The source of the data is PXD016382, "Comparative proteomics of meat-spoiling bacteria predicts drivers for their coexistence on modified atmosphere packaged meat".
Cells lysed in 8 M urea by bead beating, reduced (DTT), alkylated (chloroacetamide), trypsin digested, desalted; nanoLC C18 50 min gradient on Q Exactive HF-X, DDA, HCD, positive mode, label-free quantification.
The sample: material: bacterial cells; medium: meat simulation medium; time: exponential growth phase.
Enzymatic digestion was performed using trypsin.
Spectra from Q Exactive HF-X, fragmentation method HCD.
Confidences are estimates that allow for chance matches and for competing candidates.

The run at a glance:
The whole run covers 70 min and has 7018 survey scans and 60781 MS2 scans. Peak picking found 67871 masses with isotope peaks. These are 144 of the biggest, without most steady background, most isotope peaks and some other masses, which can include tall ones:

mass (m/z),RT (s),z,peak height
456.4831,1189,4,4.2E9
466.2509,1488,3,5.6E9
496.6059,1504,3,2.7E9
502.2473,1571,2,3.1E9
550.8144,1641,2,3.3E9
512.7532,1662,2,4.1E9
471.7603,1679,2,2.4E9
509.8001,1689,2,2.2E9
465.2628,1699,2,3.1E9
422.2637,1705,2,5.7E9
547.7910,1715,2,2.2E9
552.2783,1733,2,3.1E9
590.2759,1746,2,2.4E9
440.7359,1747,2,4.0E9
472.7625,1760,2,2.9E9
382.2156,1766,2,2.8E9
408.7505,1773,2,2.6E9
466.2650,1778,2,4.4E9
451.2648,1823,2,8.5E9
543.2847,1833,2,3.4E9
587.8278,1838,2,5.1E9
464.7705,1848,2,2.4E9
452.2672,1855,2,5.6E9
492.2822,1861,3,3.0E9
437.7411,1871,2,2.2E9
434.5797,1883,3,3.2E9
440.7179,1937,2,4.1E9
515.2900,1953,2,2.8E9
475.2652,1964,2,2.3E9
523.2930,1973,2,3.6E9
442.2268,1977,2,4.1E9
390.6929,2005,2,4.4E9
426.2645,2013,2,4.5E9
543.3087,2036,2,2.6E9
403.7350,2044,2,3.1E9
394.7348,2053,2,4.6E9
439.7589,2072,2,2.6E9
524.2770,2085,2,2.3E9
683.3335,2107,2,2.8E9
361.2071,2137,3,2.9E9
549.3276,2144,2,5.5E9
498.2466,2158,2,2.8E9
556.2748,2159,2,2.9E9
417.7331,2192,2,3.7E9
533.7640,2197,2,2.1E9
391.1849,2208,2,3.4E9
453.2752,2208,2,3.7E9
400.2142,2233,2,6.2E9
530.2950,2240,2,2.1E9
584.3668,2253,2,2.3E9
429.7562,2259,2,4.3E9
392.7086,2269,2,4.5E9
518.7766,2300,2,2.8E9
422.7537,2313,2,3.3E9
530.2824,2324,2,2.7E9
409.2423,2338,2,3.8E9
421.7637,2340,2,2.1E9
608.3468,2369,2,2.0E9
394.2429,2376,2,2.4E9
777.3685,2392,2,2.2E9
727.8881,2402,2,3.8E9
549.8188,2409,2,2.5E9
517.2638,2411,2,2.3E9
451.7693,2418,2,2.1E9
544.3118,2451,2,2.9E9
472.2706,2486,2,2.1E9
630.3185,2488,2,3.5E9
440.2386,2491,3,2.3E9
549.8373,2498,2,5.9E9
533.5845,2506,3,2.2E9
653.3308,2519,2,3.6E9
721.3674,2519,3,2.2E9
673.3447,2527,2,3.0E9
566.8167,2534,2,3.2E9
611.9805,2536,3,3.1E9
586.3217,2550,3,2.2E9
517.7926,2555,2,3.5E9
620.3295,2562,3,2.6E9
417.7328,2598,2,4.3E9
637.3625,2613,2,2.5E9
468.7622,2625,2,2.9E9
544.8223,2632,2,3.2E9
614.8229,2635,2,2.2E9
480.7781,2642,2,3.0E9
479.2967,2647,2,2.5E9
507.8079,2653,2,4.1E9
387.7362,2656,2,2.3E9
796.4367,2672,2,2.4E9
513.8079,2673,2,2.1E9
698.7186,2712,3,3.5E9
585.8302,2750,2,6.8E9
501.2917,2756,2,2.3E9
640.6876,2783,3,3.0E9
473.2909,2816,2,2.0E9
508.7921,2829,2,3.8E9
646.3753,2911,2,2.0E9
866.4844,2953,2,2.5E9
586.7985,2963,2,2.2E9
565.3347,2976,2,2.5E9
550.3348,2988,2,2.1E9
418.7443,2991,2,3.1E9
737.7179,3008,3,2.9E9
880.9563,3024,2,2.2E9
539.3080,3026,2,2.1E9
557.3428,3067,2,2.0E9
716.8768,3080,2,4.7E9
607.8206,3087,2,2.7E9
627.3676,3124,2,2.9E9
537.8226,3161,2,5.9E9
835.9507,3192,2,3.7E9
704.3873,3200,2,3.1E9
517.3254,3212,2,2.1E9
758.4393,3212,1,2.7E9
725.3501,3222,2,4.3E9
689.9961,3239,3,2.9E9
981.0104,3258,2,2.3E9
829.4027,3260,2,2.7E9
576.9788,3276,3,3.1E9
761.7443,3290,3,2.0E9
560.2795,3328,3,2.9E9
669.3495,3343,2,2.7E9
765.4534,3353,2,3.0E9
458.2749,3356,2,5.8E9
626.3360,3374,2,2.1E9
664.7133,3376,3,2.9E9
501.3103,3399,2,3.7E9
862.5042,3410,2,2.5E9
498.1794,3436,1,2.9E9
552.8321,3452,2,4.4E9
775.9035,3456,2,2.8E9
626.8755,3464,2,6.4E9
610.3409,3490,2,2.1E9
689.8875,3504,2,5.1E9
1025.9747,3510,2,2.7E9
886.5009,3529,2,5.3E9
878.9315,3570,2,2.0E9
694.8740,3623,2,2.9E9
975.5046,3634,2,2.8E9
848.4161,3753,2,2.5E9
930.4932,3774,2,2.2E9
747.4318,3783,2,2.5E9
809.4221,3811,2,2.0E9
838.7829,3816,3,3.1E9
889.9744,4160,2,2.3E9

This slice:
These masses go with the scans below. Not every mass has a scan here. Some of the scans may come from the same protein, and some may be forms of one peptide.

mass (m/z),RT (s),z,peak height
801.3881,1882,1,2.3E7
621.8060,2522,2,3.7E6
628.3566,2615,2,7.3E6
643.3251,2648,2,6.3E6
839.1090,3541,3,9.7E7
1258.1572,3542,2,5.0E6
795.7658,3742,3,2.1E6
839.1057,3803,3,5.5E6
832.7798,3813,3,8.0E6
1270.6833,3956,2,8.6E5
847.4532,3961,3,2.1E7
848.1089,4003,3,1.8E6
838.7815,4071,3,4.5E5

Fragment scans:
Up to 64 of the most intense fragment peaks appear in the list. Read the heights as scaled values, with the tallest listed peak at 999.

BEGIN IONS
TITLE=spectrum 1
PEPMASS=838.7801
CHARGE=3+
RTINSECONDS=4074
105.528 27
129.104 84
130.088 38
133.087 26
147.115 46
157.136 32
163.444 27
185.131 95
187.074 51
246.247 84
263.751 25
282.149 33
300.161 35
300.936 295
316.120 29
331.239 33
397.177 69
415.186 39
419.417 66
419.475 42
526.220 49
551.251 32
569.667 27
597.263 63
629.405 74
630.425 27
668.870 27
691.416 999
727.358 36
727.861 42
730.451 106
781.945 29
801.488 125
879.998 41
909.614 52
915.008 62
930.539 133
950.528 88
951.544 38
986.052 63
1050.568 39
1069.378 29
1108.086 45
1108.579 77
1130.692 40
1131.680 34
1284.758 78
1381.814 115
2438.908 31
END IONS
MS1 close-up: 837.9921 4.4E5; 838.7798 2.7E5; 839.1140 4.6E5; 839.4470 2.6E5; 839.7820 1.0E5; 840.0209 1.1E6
Assigned peaks: 147.115 is y1, 331.239 is y3, 629.405 is y7, 730.451 is y8, 801.488 is y9, 930.539 is y10, 915.008 is y18²⁺, 950.528 is y19²⁺, 986.052 is y20²⁺, 1050.568 is y21²⁺, 1108.086 is y22²⁺, 187.074 is b2, 300.161 is b3, 415.186 is b4, 129.104 is y1-H2O, 130.088 is y1-NH3, 282.149 is b3-H2O, 397.177 is b4-H2O, 526.220 is b5-H2O, 597.263 is b6-H2O, 727.358 is b14-H2O²⁺, 316.120 is int(DEA), 727.861 is b14-H2O²⁺ iso1, 1108.579 is y22²⁺ iso1
First choice: EGLDEAAANELKETLEATGAAVALK - 99%
From: Large ribosomal subunit protein bL12 (rplL, A0AB35G103)

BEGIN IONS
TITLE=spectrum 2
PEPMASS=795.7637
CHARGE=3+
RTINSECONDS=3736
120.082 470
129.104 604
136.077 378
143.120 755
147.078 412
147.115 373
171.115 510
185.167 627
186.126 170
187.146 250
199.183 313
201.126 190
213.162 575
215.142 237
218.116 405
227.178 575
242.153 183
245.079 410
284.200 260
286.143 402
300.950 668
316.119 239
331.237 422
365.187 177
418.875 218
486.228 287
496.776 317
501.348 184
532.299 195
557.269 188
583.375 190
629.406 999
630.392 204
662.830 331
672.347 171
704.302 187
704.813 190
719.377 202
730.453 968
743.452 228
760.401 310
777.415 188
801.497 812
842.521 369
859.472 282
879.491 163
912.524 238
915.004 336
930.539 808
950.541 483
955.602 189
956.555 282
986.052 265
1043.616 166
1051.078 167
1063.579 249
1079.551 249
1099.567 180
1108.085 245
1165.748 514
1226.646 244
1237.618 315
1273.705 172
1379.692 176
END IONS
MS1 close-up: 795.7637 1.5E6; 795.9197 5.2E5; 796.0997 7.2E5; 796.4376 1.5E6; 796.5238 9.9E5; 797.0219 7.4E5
Compared with scan 1, the neutral mass is about 129.05 Da lighter. Recurring here: that scan's y7, y8, y9, y10, y18²⁺, y19²⁺, y20²⁺ and y22²⁺. Moved by the same mass: scan 1's b3 to 171.115 (b2 here), b4 to 286.143 (b3 here).
Assigned peaks: 147.115 is y1, 331.237 is y3, 501.348 is y5, 629.406 is y7, 730.453 is y8, 801.497 is y9, 930.539 is y10, 1043.616 is y11, 1273.705 is y13, 879.491 is y17²⁺, 915.004 is y18²⁺, 950.541 is y19²⁺, 986.052 is y20²⁺, 1108.085 is y22²⁺, 171.115 is b2, 286.143 is b3, 486.228 is b5, 557.269 is b6, 129.104 is y1-H2O, 912.524 is y10-H2O, 1099.567 is y22-NH3²⁺, 662.830 is b13-H2O²⁺, 719.377 is b14-H2O²⁺, 143.120 is a2, 187.146 is int(TL-CO), 215.142 is int(TL), 242.153 is int(AAV), 245.079 is int(DE), 284.200 is int(VAL), 316.119 is int(DEA)
First choice: GLDEAAANELKETLEATGAAVALK - 99%
From: Large ribosomal subunit protein bL12 (rplL, A0AB35G103)

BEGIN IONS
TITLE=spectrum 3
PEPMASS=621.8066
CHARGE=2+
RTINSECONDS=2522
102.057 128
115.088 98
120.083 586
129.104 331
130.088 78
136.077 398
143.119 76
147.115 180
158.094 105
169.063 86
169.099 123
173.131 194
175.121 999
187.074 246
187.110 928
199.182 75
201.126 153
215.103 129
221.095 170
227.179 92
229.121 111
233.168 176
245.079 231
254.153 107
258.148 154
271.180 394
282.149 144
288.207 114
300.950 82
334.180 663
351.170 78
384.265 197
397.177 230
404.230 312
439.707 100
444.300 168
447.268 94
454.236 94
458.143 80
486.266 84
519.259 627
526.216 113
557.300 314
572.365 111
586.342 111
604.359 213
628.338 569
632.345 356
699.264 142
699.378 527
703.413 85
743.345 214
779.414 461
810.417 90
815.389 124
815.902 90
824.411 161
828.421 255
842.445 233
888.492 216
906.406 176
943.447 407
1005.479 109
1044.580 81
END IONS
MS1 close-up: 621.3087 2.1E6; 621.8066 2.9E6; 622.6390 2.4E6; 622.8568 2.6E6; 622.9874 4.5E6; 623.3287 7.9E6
Assigned peaks: 147.115 is y1, 486.266 is y4, 557.300 is y5, 628.338 is y6, 699.378 is y7, 828.421 is y8, 943.447 is y9, 187.074 is b2, 129.104 is y1-H2O, 130.088 is y1-NH3, 810.417 is y8-H2O, 169.063 is b2-H2O, 282.149 is b3-H2O, 397.177 is b4-H2O, 526.216 is b5-H2O, 102.057 is a1
First choice: EGLDEAAAN(-nh3)ELK - 70%
From: Large ribosomal subunit protein bL12 (rplL, A0AB35G103), if the peptide is right

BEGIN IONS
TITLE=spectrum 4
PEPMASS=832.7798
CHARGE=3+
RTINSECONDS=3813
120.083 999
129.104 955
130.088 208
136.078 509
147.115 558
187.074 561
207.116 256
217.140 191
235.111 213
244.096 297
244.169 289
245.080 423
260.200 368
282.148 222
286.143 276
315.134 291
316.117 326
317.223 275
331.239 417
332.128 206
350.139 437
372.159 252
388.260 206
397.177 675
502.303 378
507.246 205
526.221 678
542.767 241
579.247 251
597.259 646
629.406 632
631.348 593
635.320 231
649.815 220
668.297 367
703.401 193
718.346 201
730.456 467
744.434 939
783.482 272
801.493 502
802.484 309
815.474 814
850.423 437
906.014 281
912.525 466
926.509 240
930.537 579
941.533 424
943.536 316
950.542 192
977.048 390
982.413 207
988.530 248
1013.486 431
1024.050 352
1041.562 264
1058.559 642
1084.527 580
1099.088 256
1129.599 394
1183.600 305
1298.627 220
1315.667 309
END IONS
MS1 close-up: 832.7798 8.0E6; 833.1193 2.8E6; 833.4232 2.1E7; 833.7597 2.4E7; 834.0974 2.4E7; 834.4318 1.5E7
Assigned peaks: 147.115 is y1, 260.200 is y2, 331.239 is y3, 629.406 is y7, 730.456 is y8, 801.493 is y9, 930.537 is y10, 906.014 is y18²⁺, 941.533 is y19²⁺, 977.048 is y20²⁺, 1041.562 is y21²⁺, 1099.088 is y22²⁺, 187.074 is b2, 129.104 is y1-H2O, 130.088 is y1-NH3, 783.482 is y9-H2O, 912.525 is y10-H2O, 282.148 is b3-H2O, 397.177 is b4-H2O, 526.221 is b5-H2O, 597.259 is b6-H2O, 668.297 is b7-H2O, 718.346 is b14-H2O²⁺, 286.143 is int(GLD), 315.134 is int(ANE), 316.117 is int(DEA)
First choice: EGLDEAAANELKET(-h2o)LEATGAAVALK - 40% or EGLDEAAANELKE(-h2o)TLEATGAAVALK - 20% or EGLDEAAANE(-h2o)LKETLEATGAAVALK - 20%
The fragments leave the site open.
From: Large ribosomal subunit protein bL12 (rplL, A0AB35G103)

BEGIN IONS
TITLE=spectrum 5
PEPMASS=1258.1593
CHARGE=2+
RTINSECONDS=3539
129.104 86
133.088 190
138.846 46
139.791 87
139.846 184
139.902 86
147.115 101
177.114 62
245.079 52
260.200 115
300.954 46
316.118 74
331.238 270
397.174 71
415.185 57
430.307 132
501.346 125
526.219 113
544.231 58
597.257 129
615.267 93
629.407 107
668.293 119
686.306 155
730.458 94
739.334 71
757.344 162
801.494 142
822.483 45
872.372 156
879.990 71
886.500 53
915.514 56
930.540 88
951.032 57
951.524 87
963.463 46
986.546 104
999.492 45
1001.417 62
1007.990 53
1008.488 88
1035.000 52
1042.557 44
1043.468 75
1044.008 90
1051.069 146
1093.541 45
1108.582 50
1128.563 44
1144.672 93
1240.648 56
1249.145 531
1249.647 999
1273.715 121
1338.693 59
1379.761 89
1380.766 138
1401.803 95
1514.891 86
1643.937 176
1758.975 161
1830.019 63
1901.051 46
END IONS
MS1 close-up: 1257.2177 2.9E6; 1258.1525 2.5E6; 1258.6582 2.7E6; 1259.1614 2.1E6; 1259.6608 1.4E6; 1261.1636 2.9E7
Compared with scan 1, the neutral mass is about 0.99 Da heavier. The peaks in common include scan 1's b4, y1, y3, y7, y8, y9 and y10. Shifted by that mass, divided by the ion's charge: scan 1's y18²⁺ to 915.514, y19²⁺ to 951.032, y20²⁺ to 986.546, y21²⁺ to 1051.069, y22²⁺ to 1108.582.
Assigned peaks: 147.115 is y1, 260.200 is y2, 331.238 is y3, 430.307 is y4, 501.346 is y5, 629.407 is y7, 730.458 is y8, 801.494 is y9, 930.540 is y10, 1144.672 is y12, 1273.715 is y13, 1401.803 is y14, 1514.891 is y15, 1643.937 is y16, 822.483 is y16²⁺, 1758.975 is y17, 879.990 is y17²⁺, 1830.019 is y18, 915.514 is y18²⁺, 1901.051 is y19, 951.032 is y19²⁺, 986.546 is y20²⁺, 1051.069 is y21²⁺, 1108.582 is y22²⁺, 415.185 is b4, 544.231 is b5, 615.267 is b6, 686.306 is b7, 757.344 is b8, 872.372 is b9, 1001.417 is b10, 1007.990 is b20²⁺, 1128.563 is b23²⁺, 129.104 is y1-H2O, 1042.557 is y21-NH3²⁺, 397.174 is b4-H2O, 526.219 is b5-H2O, 597.257 is b6-H2O, 668.293 is b7-H2O, 739.334 is b8-H2O, 963.463 is b19-H2O²⁺, 1035.000 is b21-NH3²⁺, 1249.145 is precursor-H2O²⁺, 1249.647 is precursor-NH3²⁺, 245.079 is int(DE), 316.118 is int(DEA), 1008.488 is b20²⁺ iso1
First choice: EGLDEAAAN(deam)ELKETLEATGAAVALK - 99%
From: Large ribosomal subunit protein bL12 (rplL, A0AB35G103)

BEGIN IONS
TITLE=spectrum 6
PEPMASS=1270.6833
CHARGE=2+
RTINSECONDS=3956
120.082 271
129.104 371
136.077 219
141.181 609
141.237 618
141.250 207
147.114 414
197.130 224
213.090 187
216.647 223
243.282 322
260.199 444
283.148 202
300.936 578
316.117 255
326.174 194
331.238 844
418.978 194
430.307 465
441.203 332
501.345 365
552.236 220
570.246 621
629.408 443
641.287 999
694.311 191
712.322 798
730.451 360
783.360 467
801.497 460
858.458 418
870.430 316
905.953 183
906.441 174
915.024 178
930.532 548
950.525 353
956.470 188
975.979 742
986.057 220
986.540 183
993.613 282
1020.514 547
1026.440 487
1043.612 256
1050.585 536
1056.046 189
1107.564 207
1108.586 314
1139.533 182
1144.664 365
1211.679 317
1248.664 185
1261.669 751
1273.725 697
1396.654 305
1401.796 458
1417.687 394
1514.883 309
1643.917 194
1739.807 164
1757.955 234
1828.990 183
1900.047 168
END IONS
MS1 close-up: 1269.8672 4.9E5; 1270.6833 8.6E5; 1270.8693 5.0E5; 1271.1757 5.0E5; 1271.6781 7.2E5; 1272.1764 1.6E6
Compared with scan 1, this peptide measures about 26.03 Da heavier. Shared peaks include scan 1's y7, y8, y9, y10, y18²⁺, y19²⁺, y20²⁺ and y21²⁺.
Assigned peaks: 147.114 is y1, 260.199 is y2, 331.238 is y3, 430.307 is y4, 501.345 is y5, 629.408 is y7, 730.451 is y8, 801.497 is y9, 930.532 is y10, 1043.612 is y11, 1144.664 is y12, 1273.725 is y13, 1401.796 is y14, 1514.883 is y15, 1643.917 is y16, 1757.955 is y17, 1828.990 is y18, 915.024 is y18²⁺, 1900.047 is y19, 950.525 is y19²⁺, 986.057 is y20²⁺, 1050.585 is y21²⁺, 213.090 is b2, 326.174 is b3, 441.203 is b4, 570.246 is b5, 641.287 is b6, 712.322 is b7, 783.360 is b8, 1026.440 is b10, 1139.533 is b11, 1396.654 is b13, 1739.807 is b16, 870.430 is b16²⁺, 905.953 is b17²⁺, 956.470 is b18²⁺, 1020.514 is b20²⁺, 129.104 is y1-H2O, 552.236 is b5-H2O, 694.311 is b7-H2O, 975.979 is b19-H2O²⁺, 1261.669 is precursor-H2O²⁺, 316.117 is int(DEA)
First choice: (+26)-EGLDEAAANELKETLEATGAAVALK - 85%
From: Large ribosomal subunit protein bL12 (rplL, A0AB35G103)

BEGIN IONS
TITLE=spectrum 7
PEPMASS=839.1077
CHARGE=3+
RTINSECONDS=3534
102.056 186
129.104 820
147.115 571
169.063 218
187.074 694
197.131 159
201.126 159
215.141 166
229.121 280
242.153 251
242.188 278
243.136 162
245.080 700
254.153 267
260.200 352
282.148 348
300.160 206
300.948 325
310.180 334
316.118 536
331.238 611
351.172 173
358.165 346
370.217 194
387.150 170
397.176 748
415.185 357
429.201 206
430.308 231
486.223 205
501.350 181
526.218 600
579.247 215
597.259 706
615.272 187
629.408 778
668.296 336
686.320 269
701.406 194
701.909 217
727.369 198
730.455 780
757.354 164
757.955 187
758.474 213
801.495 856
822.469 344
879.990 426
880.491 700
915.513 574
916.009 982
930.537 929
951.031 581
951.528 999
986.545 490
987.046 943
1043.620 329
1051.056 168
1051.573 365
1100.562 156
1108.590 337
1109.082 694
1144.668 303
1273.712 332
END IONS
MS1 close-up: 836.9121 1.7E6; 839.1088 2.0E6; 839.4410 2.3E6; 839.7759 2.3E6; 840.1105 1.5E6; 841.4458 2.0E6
Same neutral mass as scan 5, at another charge and at about the same time. Shared peaks include that scan's y13, y16²⁺, y17²⁺, y18²⁺, y19²⁺, y20²⁺, y21²⁺ and y22²⁺.
Assigned peaks: 147.115 is y1, 260.200 is y2, 331.238 is y3, 430.308 is y4, 501.350 is y5, 629.408 is y7, 730.455 is y8, 801.495 is y9, 930.537 is y10, 1043.620 is y11, 1144.668 is y12, 1273.712 is y13, 701.406 is y14²⁺, 757.955 is y15²⁺, 822.469 is y16²⁺, 879.990 is y17²⁺, 915.513 is y18²⁺, 951.031 is y19²⁺, 986.545 is y20²⁺, 1051.056 is y21²⁺, 1108.590 is y22²⁺, 187.074 is b2, 300.160 is b3, 415.185 is b4, 615.272 is b6, 757.354 is b8, 686.320 is b13²⁺, 129.104 is y1-H2O, 242.188 is y2-H2O, 169.063 is b2-H2O, 282.148 is b3-H2O, 397.176 is b4-H2O, 526.218 is b5-H2O, 597.259 is b6-H2O, 668.296 is b7-H2O, 102.056 is a1, 197.131 is int(TL-H2O), 201.126 is int(LD-CO), 215.141 is int(TL), 229.121 is int(LD), 242.153 is int(AAV), 243.136 is int(EL), 245.080 is int(DE), 316.118 is int(DEA), 358.165 is int(LDE), 429.201 is int(LDEA), 701.909 is y14²⁺ iso1, 880.491 is y17²⁺ iso1, 916.009 is y18²⁺ iso1, 951.528 is y19²⁺ iso1, 987.046 is y20²⁺ iso1, 1109.082 is y22²⁺ iso1
First choice: EGLDEAAAN(deam)ELKETLEATGAAVALK - 98%
From: Large ribosomal subunit protein bL12 (rplL, A0AB35G103)

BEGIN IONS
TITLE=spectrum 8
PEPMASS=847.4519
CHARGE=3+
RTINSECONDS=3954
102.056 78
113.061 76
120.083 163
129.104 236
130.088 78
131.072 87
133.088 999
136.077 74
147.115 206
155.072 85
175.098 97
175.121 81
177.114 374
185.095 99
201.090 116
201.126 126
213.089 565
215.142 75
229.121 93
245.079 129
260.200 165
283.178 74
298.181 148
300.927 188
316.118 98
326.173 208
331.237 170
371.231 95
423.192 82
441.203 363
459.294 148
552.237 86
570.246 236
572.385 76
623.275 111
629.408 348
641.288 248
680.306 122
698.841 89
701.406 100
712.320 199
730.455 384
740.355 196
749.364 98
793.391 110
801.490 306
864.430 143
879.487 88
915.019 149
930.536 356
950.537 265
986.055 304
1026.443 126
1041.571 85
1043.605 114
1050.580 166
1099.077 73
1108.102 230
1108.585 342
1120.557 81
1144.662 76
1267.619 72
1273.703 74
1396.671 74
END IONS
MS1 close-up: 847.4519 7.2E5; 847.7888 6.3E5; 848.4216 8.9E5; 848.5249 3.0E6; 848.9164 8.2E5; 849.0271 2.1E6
Same neutral mass as scan 6, in a different charge state and at about the same time. Recurring here: that scan's y10, y11, y12, y13, y18²⁺, y19²⁺, y20²⁺ and y21²⁺.
Assigned peaks: 147.115 is y1, 260.200 is y2, 331.237 is y3, 572.385 is y6, 629.408 is y7, 730.455 is y8, 801.490 is y9, 930.536 is y10, 1043.605 is y11, 1144.662 is y12, 1273.703 is y13, 701.406 is y14²⁺, 879.487 is y17²⁺, 915.019 is y18²⁺, 950.537 is y19²⁺, 986.055 is y20²⁺, 1050.580 is y21²⁺, 1108.102 is y22²⁺, 213.089 is b2, 326.173 is b3, 441.203 is b4, 570.246 is b5, 641.288 is b6, 712.320 is b7, 1026.443 is b10, 1267.619 is b12, 1396.671 is b13, 698.841 is b13²⁺, 749.364 is b14²⁺, 129.104 is y1-H2O, 130.088 is y1-NH3, 1041.571 is y21-H2O²⁺, 1099.077 is y22-H2O²⁺, 423.192 is b4-H2O, 552.237 is b5-H2O, 623.275 is b6-H2O, 740.355 is b14-H2O²⁺, 185.095 is a2, 298.181 is a3, 201.090 is int(EA), 201.126 is int(LD-CO), 215.142 is int(TL), 229.121 is int(LD), 245.079 is int(DE), 316.118 is int(DEA), 371.231 is int(ELK), 102.056 is immonium E
First choice: (+26)-EGLDEAAANELKETLEATGAAVALK - 90%
From: Large ribosomal subunit protein bL12 (rplL, A0AB35G103)

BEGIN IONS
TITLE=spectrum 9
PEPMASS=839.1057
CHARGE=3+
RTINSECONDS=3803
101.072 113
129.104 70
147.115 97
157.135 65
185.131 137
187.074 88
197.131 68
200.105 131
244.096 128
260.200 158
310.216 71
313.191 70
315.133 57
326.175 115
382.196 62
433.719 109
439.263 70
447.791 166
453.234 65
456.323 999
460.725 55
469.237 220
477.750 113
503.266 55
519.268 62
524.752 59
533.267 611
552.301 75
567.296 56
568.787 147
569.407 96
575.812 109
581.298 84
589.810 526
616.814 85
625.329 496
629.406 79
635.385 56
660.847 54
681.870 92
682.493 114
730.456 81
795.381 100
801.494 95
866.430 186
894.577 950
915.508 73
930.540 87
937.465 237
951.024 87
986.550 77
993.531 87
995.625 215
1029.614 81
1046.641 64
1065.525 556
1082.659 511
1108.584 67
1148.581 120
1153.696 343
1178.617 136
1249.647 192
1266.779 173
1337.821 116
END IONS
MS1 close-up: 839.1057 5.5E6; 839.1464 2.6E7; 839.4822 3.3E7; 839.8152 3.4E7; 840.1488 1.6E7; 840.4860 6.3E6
The same precursor as scan 7, but 4 min later. The peaks in common include scan 7's y7, y8, y9, y10, y18²⁺, y19²⁺, y20²⁺ and y22²⁺.
Assigned peaks: 147.115 is y1, 260.200 is y2, 629.406 is y7, 730.456 is y8, 801.494 is y9, 930.540 is y10, 915.508 is y18²⁺, 951.024 is y19²⁺, 986.550 is y20²⁺, 1108.584 is y22²⁺, 187.074 is b2, 129.104 is y1-H2O
First choice: EGLDEAAAN(deam)ELKETLEATGAAVALK - 80%
From: Large ribosomal subunit protein bL12 (rplL, A0AB35G103), if the peptide is right

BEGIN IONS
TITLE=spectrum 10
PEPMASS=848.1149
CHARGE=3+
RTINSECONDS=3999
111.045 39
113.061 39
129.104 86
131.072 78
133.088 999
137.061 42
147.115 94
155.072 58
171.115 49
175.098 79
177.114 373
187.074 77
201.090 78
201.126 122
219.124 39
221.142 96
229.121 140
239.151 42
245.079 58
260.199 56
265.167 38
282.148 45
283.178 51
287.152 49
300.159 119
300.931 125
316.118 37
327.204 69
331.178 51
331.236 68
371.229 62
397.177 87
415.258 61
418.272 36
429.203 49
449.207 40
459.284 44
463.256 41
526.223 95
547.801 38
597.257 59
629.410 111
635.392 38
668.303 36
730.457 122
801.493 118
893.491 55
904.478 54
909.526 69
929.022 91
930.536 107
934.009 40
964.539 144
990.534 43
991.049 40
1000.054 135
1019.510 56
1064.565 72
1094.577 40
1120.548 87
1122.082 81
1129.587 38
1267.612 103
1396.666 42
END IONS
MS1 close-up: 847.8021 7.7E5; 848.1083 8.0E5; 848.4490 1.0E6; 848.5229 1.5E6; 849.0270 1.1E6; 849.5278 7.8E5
Compared with scan 1, this peptide measures about 28.00 Da heavier. Recurring here: scan 1's b2, b3, y1, y3, y7, y8, y9 and y10. Moved by the same mass, divided by the ion's charge: scan 1's y18²⁺ to 929.022, y19²⁺ to 964.539, y20²⁺ to 1000.054, y21²⁺ to 1064.565, y22²⁺ to 1122.082.
Assigned peaks: 147.115 is y1, 260.199 is y2, 331.236 is y3, 629.410 is y7, 730.457 is y8, 801.493 is y9, 930.536 is y10, 893.491 is y17²⁺, 929.022 is y18²⁺, 964.539 is y19²⁺, 1000.054 is y20²⁺, 1064.565 is y21²⁺, 1122.082 is y22²⁺, 187.074 is b2, 300.159 is b3, 129.104 is y1-H2O, 991.049 is y20-H2O²⁺, 282.148 is b3-H2O, 397.177 is b4-H2O, 526.223 is b5-H2O, 597.257 is b6-H2O, 668.303 is b7-H2O, 316.118 is int(DEA), 429.203 is int(LDEA)
First choice: EGLDEAAANELKET(fo)LEATGAAVALK - 80%
From: Large ribosomal subunit protein bL12 (rplL, A0AB35G103), if the peptide is right

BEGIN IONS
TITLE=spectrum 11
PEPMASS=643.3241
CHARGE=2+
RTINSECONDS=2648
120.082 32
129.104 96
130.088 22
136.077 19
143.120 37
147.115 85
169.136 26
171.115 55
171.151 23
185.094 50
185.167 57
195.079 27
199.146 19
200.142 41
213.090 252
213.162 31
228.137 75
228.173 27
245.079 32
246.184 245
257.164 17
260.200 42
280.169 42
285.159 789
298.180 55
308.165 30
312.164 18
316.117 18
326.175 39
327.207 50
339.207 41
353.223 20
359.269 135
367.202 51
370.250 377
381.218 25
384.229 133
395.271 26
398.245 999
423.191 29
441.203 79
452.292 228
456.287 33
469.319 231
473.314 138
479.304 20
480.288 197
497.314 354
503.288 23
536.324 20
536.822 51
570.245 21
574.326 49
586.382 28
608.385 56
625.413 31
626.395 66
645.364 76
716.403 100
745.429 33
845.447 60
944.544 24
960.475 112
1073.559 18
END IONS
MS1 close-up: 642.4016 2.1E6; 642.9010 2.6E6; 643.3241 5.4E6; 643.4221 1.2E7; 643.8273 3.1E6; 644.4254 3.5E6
Against scan 8, the neutral mass is about 1254.70 Da lighter. Recurring here: scan 8's b2, b3, b4, b5, y1 and y2.
Assigned peaks: 147.115 is y1, 260.200 is y2, 503.288 is y4, 574.326 is y5, 645.364 is y6, 716.403 is y7, 845.447 is y8, 960.475 is y9, 1073.559 is y10, 213.090 is b2, 326.175 is b3, 441.203 is b4, 570.245 is b5, 129.104 is y1-H2O, 130.088 is y1-NH3, 195.079 is b2-H2O, 308.165 is b3-H2O, 423.191 is b4-H2O, 185.094 is a2, 298.180 is a3
First choice: (+26)-EGLDEAAANELK - 85%
From: Large ribosomal subunit protein bL12 (rplL, A0AB35G103)

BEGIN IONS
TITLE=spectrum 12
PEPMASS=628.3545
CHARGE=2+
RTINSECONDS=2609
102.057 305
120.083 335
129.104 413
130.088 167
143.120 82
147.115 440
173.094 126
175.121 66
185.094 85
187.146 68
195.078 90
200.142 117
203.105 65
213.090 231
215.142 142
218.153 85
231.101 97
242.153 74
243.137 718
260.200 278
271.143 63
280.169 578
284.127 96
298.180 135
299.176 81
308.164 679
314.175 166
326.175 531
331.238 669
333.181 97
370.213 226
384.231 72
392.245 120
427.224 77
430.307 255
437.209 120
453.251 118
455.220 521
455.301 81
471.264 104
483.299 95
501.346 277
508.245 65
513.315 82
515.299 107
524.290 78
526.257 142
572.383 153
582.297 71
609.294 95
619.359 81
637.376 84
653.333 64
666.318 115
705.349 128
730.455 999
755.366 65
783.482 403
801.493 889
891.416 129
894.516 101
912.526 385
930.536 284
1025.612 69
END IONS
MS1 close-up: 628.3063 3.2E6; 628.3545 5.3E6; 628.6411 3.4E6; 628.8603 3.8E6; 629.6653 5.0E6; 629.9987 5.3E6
Against scan 2, this peptide measures about 1129.57 Da lighter. The peaks in common include that scan's y1, y3, y5, y8 and y9.
Assigned peaks: 147.115 is y1, 260.200 is y2, 331.238 is y3, 430.307 is y4, 501.346 is y5, 572.383 is y6, 730.455 is y8, 801.493 is y9, 912.526 is y10, 1025.612 is y11, 513.315 is y11²⁺, 231.101 is b2, 455.220 is b4, 526.257 is b5, 755.366 is b8, 129.104 is y1-H2O, 130.088 is y1-NH3, 783.482 is y9-H2O, 392.245 is y9-H2O²⁺, 894.516 is y10-H2O, 213.090 is b2-H2O, 326.175 is b3-H2O, 437.209 is b4-H2O, 508.245 is b5-H2O, 609.294 is b6-H2O, 666.318 is b7-H2O, 102.057 is a1, 203.105 is a2, 427.224 is a4, 173.094 is int(AT), 187.146 is int(TL-CO), 215.142 is int(TL), 242.153 is int(AAV), 284.127 is int(E(-h2o)AT), 299.176 is int(GAAV)
First choice: ETLE(-h2o)ATGAAVALK - 55% or ET(-h2o)LEATGAAVALK - 20% or E(-h2o)TLEATGAAVALK - 10%
The fragments leave the site open.
From: Large ribosomal subunit protein bL12 (rplL, A0AB35G103)

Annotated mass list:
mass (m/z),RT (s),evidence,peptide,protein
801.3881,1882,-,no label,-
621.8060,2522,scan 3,EGLDEAAAN(-nh3)ELK (uncertain),"rplL, if the peptide is right"
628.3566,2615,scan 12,ETLE(-h2o)ATGAAVALK (site uncertain),rplL
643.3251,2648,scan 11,(+26)-EGLDEAAANELK,rplL
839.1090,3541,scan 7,EGLDEAAAN(deam)ELKETLEATGAAVALK,rplL
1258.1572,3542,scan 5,EGLDEAAAN(deam)ELKETLEATGAAVALK,rplL
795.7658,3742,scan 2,GLDEAAANELKETLEATGAAVALK,rplL
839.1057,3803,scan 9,EGLDEAAAN(deam)ELKETLEATGAAVALK (uncertain),"rplL, if the peptide is right"
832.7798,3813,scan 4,EGLDEAAANELKET(-h2o)LEATGAAVALK (site uncertain),rplL
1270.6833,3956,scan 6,(+26)-EGLDEAAANELKETLEATGAAVALK,rplL
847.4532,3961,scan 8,(+26)-EGLDEAAANELKETLEATGAAVALK,rplL
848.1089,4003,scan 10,EGLDEAAANELKET(fo)LEATGAAVALK (uncertain),"rplL, if the peptide is right"
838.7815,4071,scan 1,EGLDEAAANELKETLEATGAAVALK,rplL

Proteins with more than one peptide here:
- Scans 1, 2, 4, 5, 6, 7, 8, 11 and 12: 4 peptides of Large ribosomal subunit protein bL12 (rplL, A0AB35G103). These scans cover residues 97-121 of its 121 residues. Scans 3, 9 and 10 may belong here too.